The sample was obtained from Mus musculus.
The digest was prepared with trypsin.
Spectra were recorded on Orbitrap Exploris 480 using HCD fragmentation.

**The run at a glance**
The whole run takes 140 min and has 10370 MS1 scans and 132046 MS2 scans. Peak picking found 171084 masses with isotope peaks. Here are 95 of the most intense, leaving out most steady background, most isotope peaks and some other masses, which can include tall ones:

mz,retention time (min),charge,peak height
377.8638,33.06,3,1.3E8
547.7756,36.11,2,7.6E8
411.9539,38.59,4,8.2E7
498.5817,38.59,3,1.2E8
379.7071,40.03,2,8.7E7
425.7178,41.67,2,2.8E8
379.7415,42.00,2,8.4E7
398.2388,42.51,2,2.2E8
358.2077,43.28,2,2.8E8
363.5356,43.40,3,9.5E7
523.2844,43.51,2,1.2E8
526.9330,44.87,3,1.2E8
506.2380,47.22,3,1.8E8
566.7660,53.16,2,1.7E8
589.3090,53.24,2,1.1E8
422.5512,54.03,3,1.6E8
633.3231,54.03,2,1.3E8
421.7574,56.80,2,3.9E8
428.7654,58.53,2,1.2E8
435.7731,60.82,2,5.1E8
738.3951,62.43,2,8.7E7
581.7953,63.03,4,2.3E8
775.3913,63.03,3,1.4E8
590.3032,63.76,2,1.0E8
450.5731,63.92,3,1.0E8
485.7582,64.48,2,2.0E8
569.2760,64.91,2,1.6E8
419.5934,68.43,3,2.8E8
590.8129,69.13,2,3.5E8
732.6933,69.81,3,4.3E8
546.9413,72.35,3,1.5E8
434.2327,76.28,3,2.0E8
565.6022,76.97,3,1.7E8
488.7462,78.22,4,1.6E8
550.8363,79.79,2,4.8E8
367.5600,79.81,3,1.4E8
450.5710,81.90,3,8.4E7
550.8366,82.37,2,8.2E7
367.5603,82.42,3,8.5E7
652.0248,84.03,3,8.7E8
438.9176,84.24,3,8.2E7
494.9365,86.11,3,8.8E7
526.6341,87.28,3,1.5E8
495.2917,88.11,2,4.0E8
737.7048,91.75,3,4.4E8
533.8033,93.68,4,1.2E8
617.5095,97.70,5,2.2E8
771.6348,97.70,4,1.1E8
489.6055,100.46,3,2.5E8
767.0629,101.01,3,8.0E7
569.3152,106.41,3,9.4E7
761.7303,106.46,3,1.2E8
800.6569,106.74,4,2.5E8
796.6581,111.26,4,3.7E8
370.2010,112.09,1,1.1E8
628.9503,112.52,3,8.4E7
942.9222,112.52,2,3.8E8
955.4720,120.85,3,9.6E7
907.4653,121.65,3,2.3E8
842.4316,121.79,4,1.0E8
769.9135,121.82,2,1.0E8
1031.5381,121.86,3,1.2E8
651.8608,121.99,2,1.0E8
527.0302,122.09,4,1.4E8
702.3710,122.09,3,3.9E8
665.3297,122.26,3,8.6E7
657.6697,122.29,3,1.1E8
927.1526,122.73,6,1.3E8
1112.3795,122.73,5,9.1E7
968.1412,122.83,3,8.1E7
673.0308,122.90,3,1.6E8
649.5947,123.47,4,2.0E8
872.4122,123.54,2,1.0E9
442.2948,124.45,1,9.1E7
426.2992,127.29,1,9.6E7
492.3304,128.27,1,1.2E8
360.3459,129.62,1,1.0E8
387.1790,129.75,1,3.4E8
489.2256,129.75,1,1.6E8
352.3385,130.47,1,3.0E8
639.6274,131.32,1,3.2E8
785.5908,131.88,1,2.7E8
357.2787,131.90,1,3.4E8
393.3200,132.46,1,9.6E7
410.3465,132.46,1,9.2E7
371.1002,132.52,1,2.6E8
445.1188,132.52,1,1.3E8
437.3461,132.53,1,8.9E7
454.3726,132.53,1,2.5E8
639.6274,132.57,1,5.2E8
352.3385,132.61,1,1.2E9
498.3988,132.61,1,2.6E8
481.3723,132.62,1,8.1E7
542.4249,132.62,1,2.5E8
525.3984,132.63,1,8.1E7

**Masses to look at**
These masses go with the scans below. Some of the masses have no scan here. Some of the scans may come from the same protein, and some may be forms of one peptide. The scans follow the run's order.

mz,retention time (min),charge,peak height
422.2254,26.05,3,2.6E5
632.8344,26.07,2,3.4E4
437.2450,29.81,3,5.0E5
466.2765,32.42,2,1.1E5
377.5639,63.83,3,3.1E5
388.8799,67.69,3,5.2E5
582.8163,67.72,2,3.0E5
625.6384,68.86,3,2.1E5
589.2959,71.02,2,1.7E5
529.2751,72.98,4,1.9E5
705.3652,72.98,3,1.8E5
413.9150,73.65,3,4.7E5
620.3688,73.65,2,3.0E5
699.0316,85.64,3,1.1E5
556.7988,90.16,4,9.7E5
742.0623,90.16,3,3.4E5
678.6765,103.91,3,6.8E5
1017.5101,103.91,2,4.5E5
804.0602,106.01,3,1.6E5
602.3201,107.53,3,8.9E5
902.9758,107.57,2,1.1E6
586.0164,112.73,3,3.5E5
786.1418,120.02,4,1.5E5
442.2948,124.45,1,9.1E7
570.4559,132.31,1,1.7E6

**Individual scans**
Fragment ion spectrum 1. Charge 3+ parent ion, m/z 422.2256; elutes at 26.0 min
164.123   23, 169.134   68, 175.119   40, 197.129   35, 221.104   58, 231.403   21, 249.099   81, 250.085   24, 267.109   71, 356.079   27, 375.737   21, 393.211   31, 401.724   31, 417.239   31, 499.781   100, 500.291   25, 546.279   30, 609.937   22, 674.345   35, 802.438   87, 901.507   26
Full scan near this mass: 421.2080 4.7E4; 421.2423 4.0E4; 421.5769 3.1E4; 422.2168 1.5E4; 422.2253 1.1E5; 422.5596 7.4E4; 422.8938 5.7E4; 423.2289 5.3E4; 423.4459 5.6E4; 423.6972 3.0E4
Peptide call: EHPVKQELER
P(correct): 99%
Next best: n/a
Source protein: Nuclear nucleic acid-binding protein C1D (C1d, O35473)
Fragment assignments: internal-PV-CO (169.134) | y1 (175.119) | internal-PV (197.129) | b2-H2O (249.099) | b2 (267.109) | y6-NH3++ (393.211) | y6++ (401.724) | y3 (417.239) | y8++ (499.781) | y4 (546.279) | y5 (674.345) | y6 (802.438) | y7 (901.507)

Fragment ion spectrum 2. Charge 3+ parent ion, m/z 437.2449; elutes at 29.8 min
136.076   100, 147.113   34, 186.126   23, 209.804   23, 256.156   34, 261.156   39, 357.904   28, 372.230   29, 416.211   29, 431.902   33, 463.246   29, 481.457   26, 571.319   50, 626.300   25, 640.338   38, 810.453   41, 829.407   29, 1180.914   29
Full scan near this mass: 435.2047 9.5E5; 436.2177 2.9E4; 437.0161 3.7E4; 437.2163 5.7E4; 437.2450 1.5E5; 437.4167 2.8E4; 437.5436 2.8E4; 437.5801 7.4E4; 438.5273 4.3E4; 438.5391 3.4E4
Peptide call: KGVSQAVEHINK
P(correct): 99%
Next best: n/a
Source protein: Alpha-enolase (Eno1, P17182)
Fragment assignments: y1 (147.113) | b2 (186.126) | y4++ (256.156) | y2 (261.156) | b4 (372.230) | b6 (571.319) | y5 (640.338) | y7 (810.453)

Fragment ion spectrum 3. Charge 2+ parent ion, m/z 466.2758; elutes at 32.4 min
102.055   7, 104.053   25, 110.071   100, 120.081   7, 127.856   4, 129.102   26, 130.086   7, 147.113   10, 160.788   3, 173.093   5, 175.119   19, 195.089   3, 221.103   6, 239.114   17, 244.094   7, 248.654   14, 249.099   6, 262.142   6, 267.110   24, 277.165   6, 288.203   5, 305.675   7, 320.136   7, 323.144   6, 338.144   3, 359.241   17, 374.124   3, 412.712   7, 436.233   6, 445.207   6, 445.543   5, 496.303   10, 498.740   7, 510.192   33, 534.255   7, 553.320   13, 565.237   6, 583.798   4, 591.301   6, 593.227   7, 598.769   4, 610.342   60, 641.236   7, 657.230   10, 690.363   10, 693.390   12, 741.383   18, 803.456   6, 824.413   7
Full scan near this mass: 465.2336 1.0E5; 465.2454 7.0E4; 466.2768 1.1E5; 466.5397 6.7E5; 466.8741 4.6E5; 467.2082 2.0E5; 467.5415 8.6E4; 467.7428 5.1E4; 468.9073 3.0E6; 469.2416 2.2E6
Peptide call: KIVLSEDK
P(correct): 90%
Next best: n/a
Source protein: Beta-mannosidase (Manba, Q8K2I4)
Fragment assignments: imm(E) (102.055) | y1-H2O (129.102) | y1-NH3 (130.086) | y1 (147.113) | y2 (262.142) | y5 (591.301) | y7 (803.456)
Probably co-isolated: HEAGDM[+15.9949]MGGHAIR, charge 3, m/z 466.54; its peaks: y1 (175.119) | b2 (267.110) | y2 (288.203) | y3 (359.241) | y4 (496.303) | y5 (553.320) | y6 (610.342) | b6 (657.230) | y7 (741.383)

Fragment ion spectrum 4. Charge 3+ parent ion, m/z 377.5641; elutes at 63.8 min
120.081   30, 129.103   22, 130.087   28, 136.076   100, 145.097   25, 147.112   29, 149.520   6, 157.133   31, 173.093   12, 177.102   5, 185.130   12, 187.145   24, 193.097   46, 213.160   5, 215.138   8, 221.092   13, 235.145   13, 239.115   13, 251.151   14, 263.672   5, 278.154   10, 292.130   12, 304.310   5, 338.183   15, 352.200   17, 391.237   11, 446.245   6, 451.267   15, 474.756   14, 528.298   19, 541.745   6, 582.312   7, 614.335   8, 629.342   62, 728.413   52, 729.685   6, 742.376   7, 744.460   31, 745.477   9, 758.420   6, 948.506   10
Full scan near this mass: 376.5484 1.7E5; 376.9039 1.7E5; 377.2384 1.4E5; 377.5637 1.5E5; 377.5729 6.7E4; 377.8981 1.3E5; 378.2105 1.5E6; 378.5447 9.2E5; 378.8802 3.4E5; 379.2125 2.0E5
Peptide call: no confident match

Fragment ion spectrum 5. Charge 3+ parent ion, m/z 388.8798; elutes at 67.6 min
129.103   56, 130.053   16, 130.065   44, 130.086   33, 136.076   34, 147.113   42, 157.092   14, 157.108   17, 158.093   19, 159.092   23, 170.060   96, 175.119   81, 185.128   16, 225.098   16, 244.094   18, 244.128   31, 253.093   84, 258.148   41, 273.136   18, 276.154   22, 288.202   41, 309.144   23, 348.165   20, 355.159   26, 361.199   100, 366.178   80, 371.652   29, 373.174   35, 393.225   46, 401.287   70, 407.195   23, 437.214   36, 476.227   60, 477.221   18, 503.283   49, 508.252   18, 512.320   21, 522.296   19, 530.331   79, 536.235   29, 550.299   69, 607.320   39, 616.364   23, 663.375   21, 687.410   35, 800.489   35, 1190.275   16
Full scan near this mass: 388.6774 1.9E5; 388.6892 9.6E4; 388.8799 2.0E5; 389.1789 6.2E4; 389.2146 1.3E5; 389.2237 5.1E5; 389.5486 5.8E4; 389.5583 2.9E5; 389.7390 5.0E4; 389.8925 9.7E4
Peptide call: KDYEVELLR
P(correct): 99%
Next best: n/a
Source protein: Nucleolar transcription factor 1 (Ubtf, P25976)
Fragment assignments: imm(Y) (136.076) | y1-H2O (157.108) | y1-NH3 (158.093) | y1 (175.119) | b2 (244.128) | y2 (288.202) | b5-H2O++ (309.144) | y3 (401.287) | b3 (407.195) | y4-H2O (512.320) | y4 (530.331) | b4 (536.235)
Probably co-isolated: IDHLALLNEK, charge 3, m/z 389.22; its peaks: y1 (147.113) | y2 (276.154) | b3 (366.178) | y4 (503.283) | b5 (550.299) | y5 (616.364) | y7 (800.489)

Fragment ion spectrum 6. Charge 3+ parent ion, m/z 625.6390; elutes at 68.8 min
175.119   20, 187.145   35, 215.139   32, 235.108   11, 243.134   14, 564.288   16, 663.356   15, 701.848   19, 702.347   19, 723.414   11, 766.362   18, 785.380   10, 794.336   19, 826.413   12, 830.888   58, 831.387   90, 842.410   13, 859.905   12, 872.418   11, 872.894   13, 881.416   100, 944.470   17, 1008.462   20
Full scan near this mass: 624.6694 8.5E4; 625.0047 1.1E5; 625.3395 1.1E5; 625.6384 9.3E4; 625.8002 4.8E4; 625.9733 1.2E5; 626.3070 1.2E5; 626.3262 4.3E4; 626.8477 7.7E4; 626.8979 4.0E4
Peptide call: ITEEQREYYVNQFR
P(correct): 99%
Next best: n/a
Source protein: RalBP1-associated Eps domain-containing protein 2 (Reps2, Q80XA6)
Fragment assignments: y1 (175.119) | a2 (187.145) | b2 (215.139) | y4 (564.288) | y5 (663.356) | y10++ (701.848) | y10++ iso1 (702.347) | y11++ (766.362) | y6 (826.413) | y12++ (830.888) | y12++ iso1 (831.387) | y13-NH3++ (872.894) | y13++ (881.416)

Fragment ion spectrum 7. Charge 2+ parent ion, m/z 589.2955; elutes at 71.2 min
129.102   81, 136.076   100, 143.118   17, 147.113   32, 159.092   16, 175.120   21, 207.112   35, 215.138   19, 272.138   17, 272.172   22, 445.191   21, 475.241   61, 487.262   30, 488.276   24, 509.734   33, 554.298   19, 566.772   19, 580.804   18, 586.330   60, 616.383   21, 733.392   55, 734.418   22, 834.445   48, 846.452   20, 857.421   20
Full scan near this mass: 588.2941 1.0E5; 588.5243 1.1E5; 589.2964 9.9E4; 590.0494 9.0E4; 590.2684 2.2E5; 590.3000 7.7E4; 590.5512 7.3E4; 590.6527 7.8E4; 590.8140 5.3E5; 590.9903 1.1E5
Peptide call: DDITFVSGAPR
P(correct): 99%
Next best: n/a
Source protein: Integrin alpha-6 (Itga6, Q61739)
Fragment assignments: y1 (175.120) | y2 (272.172) | b4 (445.191) | y5 (487.262) | y6 (586.330) | y7 (733.392) | y8 (834.445)

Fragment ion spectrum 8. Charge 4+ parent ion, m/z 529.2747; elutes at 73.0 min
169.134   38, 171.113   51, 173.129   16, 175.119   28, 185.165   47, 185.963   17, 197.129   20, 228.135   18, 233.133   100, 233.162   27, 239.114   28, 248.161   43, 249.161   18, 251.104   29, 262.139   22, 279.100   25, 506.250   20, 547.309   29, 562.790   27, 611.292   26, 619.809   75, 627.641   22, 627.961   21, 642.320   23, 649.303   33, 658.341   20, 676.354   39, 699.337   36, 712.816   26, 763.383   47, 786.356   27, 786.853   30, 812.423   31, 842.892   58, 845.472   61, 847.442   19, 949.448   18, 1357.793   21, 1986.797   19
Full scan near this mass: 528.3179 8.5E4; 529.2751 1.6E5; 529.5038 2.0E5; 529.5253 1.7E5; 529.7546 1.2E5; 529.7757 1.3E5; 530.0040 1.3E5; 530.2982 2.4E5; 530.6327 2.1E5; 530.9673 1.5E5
Peptide call: DYIQKHPELNISEEGITK
P(correct): 90%
Next best: n/a
Source protein: Nucleolar transcription factor 1 (Ubtf, P25976)
Fragment assignments: y2 (248.161) | a2 (251.104) | b2 (279.100) | b8++ (506.250) | y5 (547.309) | b9++ (562.790) | b10-NH3++ (611.292) | b10++ (619.809) | y6-H2O (658.341) | y6 (676.354) | y7 (763.383)

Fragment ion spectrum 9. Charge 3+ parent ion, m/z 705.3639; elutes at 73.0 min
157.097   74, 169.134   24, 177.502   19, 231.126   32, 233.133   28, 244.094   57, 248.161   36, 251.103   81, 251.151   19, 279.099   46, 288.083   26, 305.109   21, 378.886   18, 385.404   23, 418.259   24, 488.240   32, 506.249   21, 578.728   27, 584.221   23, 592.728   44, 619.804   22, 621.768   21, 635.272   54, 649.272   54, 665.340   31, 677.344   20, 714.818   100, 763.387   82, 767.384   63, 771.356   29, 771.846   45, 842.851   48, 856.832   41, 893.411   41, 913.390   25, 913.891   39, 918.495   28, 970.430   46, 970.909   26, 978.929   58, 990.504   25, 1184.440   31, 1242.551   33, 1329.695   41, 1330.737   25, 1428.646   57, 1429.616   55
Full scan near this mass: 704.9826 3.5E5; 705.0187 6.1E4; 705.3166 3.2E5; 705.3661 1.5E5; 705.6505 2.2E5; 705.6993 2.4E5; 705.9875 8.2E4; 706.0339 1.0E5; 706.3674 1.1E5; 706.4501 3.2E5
The same neutral mass as scan 8, at another charge and at about the same time. The peaks in common include that scan's b2, b8++, b10++, y2 and y7.
Peptide call: DYIQKHPELNISEEGITK
P(correct): 90%
Next best: n/a
Source protein: Nucleolar transcription factor 1 (Ubtf, P25976)
Fragment assignments: y2 (248.161) | a2 (251.103) | b2 (279.099) | y4 (418.259) | b8++ (506.249) | b10++ (619.804) | y12++ (665.340) | y7 (763.387) | b6-H2O (767.384) | y16++ (918.495) | y9 (990.504) | y12 (1329.695)

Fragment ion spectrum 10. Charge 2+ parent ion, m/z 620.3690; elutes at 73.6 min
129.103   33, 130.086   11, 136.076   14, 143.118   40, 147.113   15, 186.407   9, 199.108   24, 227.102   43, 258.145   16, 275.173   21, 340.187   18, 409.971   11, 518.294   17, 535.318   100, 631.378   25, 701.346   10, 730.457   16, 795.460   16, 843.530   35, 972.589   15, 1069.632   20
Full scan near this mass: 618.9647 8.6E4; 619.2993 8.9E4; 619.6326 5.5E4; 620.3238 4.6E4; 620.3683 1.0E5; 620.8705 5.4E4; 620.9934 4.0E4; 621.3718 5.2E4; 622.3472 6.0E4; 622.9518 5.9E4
Peptide call: GIPELVLKDQK
P(correct): 99%
Next best: n/a
Source protein: Integrin alpha-6 (Itga6, Q61739)
Fragment assignments: y1-H2O (129.103) | y1-NH3 (130.086) | a2 (143.118) | y1 (147.113) | internal-PE-CO (199.108) | internal-PE (227.102) | y2-NH3 (258.145) | y2 (275.173) | internal-IPE (340.187) | y4 (518.294) | y9++ (535.318) | y5 (631.378) | y6 (730.457) | y7 (843.530) | y8 (972.589) | y9 (1069.632)

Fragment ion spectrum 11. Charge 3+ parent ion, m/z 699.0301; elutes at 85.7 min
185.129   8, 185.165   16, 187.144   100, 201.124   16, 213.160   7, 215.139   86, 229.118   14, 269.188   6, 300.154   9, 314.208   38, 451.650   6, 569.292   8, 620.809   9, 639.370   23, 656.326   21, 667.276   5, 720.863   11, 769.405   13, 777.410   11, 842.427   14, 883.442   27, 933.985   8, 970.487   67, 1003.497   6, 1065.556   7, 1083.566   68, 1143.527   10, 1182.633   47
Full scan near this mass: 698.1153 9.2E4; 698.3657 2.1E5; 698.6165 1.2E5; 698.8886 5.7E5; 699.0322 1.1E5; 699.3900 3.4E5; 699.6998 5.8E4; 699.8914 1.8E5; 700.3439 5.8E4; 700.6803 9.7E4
Peptide call: DIALEITVTNSPSDPRNPR
P(correct): 90%
Next best: n/a
Source protein: Integrin alpha-6 (Itga6, Q61739)
Fragment assignments: a2 (201.124) | b2 (229.118) | b3 (300.154) | y11++ (620.809) | y5 (639.370) | y13++ (720.863) | y14++ (777.410) | y17++ (933.985)

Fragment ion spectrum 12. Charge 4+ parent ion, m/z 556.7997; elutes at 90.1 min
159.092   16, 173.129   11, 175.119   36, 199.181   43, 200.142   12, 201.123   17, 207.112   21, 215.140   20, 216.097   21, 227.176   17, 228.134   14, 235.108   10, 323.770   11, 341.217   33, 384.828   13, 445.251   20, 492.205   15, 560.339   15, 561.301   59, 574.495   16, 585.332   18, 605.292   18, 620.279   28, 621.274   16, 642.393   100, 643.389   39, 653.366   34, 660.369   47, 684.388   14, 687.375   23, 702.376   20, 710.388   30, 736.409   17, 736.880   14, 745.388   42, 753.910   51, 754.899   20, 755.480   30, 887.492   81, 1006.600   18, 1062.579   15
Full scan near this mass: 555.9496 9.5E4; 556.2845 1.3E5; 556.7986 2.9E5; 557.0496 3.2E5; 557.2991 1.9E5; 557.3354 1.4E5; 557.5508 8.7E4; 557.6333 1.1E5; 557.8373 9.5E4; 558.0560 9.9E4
Peptide call: FSQELLSNGELNHLPLKER
P(correct): 99%
Next best: n/a
Source protein: Nucleolar transcription factor 1 (Ubtf, P25976)
Fragment assignments: y1 (175.119) | a2 (207.112) | b2 (235.108) | b4 (492.205) | y9++ (560.339) | b5 (605.292) | y5 (642.393) | y11++ (653.366) | y12++ (710.388) | y13-NH3++ (745.388) | y13++ (753.910) | y6 (755.480)

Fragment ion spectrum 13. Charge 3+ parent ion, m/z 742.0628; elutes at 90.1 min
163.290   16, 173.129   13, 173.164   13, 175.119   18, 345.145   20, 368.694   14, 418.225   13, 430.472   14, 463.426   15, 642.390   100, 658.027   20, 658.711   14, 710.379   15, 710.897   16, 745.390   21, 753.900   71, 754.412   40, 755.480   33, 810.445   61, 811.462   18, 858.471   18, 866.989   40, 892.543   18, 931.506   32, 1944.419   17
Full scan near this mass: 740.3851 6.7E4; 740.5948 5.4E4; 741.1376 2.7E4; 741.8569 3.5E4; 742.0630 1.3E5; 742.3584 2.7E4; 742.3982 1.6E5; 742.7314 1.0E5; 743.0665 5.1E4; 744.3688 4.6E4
Same neutral mass as scan 12, at another charge and at about the same time. Shared peaks include that scan's y1, y5, y6, y12++ and y13++.
Peptide call: FSQELLSNGELNHLPLKER
P(correct): 99%
Next best: n/a
Source protein: Nucleolar transcription factor 1 (Ubtf, P25976)
Fragment assignments: y1 (175.119) | y5 (642.390) | y12++ (710.379) | y13-NH3++ (745.390) | y13++ (753.900) | y6 (755.480) | y14++ (810.445) | y15-NH3++ (858.471) | y15++ (866.989) | y7 (892.543) | y16++ (931.506)

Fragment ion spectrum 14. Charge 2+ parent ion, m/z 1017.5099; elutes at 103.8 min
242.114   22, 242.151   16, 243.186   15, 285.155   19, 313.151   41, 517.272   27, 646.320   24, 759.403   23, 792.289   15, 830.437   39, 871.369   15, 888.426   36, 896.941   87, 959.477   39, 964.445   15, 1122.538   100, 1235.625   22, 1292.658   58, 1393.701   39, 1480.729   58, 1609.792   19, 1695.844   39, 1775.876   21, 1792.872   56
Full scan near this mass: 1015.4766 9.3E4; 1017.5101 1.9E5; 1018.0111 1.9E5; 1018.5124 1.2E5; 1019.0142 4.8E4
Peptide call: AAVPSGASTGIYEALELRDN
P(correct): 99%
Next best: n/a
Source protein: Alpha-enolase (Eno1, P17182)
Fragment assignments: internal-PSG (242.114) | b3 (242.151) | internal-PSGA (313.151) | y4 (517.272) | y5 (646.320) | y6 (759.403) | y7 (830.437) | y17-NH3++ (888.426) | y17++ (896.941) | y8 (959.477) | y9 (1122.538) | y10 (1235.625) | y11 (1292.658) | y12 (1393.701) | y13 (1480.729) | y16 (1695.844) | y17-NH3 (1775.876) | y17 (1792.872)

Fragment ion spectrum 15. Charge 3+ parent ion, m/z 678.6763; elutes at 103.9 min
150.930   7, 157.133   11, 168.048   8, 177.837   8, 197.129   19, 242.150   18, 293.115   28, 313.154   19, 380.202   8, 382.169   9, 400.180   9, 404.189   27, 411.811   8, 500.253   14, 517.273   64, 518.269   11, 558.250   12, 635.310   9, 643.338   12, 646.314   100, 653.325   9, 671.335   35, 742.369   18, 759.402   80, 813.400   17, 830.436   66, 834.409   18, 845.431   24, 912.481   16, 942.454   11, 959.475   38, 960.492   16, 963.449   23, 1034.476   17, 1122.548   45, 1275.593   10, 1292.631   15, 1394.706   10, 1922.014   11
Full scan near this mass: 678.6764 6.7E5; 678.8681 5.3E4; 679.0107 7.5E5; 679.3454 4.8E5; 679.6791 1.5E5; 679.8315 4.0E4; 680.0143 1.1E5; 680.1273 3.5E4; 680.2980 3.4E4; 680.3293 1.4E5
The same neutral mass as scan 14, in a different charge state and at about the same time. Shared peaks include scan 14's b3, y4, y5, y6, y7, y8, y9 and y11.
Peptide call: AAVPSGASTGIYEALELRDN
P(correct): 90%
Next best: n/a
Source protein: Alpha-enolase (Eno1, P17182)
Fragment assignments: internal-VP (197.129) | b3 (242.150) | internal-YE (293.115) | y6++ (380.202) | internal-PSGAS (400.180) | y3 (404.189) | y4-NH3 (500.253) | y4 (517.273) | y5 (646.314) | b9 (742.369) | y6 (759.402) | y7-NH3 (813.400) | y7 (830.436) | b11 (912.481) | y8-NH3 (942.454) | y8 (959.475) | y9 (1122.548) | y11 (1292.631)

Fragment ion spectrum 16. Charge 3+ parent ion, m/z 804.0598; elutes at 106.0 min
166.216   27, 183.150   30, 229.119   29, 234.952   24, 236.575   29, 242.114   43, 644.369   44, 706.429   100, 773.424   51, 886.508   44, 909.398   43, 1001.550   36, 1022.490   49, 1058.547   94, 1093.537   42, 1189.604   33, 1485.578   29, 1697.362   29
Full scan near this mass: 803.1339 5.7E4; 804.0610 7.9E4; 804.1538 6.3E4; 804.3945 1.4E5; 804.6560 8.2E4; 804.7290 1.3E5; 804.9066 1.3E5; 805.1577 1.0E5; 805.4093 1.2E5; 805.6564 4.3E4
Peptide call: DGETIHQQLAQMGDLEAIDVAR
P(correct): 90%
Next best: n/a
Source protein: ADP-ribosylhydrolase ARH1 (Adprh, P54923)
Fragment assignments: internal-DL (229.119) | y6 (644.369) | y7 (773.424) | y8 (886.508) | b8 (909.398) | b9 (1022.490) | y10 (1058.547) | b10 (1093.537) | y11 (1189.604)

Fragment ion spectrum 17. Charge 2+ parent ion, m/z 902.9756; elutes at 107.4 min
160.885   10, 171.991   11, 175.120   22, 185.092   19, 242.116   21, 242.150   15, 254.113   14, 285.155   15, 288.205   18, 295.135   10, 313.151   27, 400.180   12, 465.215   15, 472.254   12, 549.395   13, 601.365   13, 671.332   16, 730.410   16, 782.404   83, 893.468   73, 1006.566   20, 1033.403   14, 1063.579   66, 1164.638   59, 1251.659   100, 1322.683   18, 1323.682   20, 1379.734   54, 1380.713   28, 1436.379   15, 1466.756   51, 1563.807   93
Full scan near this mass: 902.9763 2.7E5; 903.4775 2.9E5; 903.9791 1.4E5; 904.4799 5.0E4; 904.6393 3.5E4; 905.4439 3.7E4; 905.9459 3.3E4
Relative to scan 14, this peptide measures about 229.07 Da lighter. Recurring here: that scan's b3. Moved by the same mass: scan 14's y4 to 288.205 (y2 here), y7 to 601.365 (y5 here), y8 to 730.410 (y6 here), y9 to 893.468 (y7 here), y10 to 1006.566 (y8 here).
Peptide call: AAVPSGASTGIYEALELR
P(correct): 99%
Next best: n/a
Source protein: Alpha-enolase (Eno1, P17182) (or a close relative)
Fragment assignments: y1 (175.120) | internal-PS (185.092) | internal-PSG (242.116) | b3 (242.150) | y2 (288.205) | internal-PSGA (313.151) | y5 (601.365) | y6 (730.410) | y15++ (782.404) | y7 (893.468) | y8 (1006.566) | y9 (1063.579) | y10 (1164.638) | y11 (1251.659) | y12 (1322.683) | y12 iso1 (1323.682) | y13 (1379.734) | y14 (1466.756) | y15 (1563.807)

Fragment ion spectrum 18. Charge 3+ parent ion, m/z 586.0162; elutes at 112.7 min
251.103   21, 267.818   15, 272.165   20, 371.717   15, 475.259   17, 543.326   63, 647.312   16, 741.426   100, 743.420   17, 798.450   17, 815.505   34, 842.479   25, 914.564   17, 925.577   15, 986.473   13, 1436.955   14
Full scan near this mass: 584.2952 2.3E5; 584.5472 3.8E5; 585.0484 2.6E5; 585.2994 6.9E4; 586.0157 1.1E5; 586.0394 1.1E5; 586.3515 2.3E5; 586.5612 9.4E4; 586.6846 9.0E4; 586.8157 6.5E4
Peptide call: KVLVLDFVTPTPLGTR
P(correct): 90%
Next best: n/a
Source protein: Thioredoxin reductase 1, cytoplasmic (Txnrd1, Q9JMH6)
Fragment assignments: y5++ (272.165) | internal-VLDF (475.259) | y5 (543.326) | y7 (741.426) | b7 (815.505) | y8 (842.479) | b8 (914.564)

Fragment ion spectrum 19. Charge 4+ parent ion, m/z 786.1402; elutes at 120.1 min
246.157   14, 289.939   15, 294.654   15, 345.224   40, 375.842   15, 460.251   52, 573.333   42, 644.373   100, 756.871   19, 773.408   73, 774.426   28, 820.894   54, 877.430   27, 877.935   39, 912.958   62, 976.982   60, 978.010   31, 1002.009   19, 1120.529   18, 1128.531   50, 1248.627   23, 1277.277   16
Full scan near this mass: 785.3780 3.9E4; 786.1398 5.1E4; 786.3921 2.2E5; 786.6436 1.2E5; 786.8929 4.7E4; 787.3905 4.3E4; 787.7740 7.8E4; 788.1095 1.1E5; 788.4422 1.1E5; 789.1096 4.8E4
Peptide call: WEFIRDGETIHQQLAQMGDLEAIDVAR
P(correct): 90%
Next best: n/a
Source protein: ADP-ribosylhydrolase ARH1 (Adprh, P54923)
Fragment assignments: y2 (246.157) | y3 (345.224) | y4 (460.251) | y5 (573.333) | y6 (644.373) | b12++ (756.871) | y7 (773.408) | b13++ (820.894) | b14++ (877.430) | b14++ iso1 (877.935) | b15++ (912.958) | b16++ (976.982) | b19++ (1128.531)

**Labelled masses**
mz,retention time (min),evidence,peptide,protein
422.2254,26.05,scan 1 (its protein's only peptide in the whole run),EHPVKQELER,C1d (rests on one peptide)
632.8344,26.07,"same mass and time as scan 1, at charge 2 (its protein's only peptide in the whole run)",EHPVKQELER,C1d (rests on one peptide)
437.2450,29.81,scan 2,KGVSQAVEHINK,Eno1
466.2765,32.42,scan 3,KIVLSEDK,Manba
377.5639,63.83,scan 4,unlabelled,-
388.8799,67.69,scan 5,KDYEVELLR,Ubtf
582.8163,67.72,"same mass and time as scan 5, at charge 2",KDYEVELLR,Ubtf
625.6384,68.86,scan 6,ITEEQREYYVNQFR,Reps2
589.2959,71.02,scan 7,DDITFVSGAPR,Itga6
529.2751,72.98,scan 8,DYIQKHPELNISEEGITK,Ubtf
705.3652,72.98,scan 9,DYIQKHPELNISEEGITK,Ubtf
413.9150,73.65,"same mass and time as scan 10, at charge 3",GIPELVLKDQK,Itga6
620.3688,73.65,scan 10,GIPELVLKDQK,Itga6
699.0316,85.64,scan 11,DIALEITVTNSPSDPRNPR,Itga6
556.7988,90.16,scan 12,FSQELLSNGELNHLPLKER,Ubtf
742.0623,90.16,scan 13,FSQELLSNGELNHLPLKER,Ubtf
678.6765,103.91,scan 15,AAVPSGASTGIYEALELRDN,Eno1
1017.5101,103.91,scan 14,AAVPSGASTGIYEALELRDN,Eno1
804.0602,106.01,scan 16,DGETIHQQLAQMGDLEAIDVAR,Adprh
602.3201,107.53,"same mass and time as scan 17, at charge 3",AAVPSGASTGIYEALELR,Eno1 (or a close relative)
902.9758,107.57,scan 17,AAVPSGASTGIYEALELR,Eno1 (or a close relative)
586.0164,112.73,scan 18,KVLVLDFVTPTPLGTR,Txnrd1
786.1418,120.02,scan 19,WEFIRDGETIHQQLAQMGDLEAIDVAR,Adprh
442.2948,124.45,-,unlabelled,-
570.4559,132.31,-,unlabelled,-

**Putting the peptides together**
- Scans 2, 14, 15 and 17: 3 peptides of Alpha-enolase (Eno1, P17182). These scans cover residues 33-52 and 60-71 of its 434 residues. 1 of the peptides could also come from a close relative.
- Scans 5, 8, 9, 12 and 13: 3 peptides of Nucleolar transcription factor 1 (Ubtf, P25976). These scans cover residues 262-279, 352-360 and 578-596 of its 765 residues.
- Scans 7, 10 and 11: 3 peptides of Integrin alpha-6 (Itga6, Q61739). These scans cover residues 272-282 and 660-689 of its 1091 residues.
- Scans 16 and 19: 2 peptides of ADP-ribosylhydrolase ARH1 (Adprh, P54923). These scans cover residues 29-55 of its 362 residues.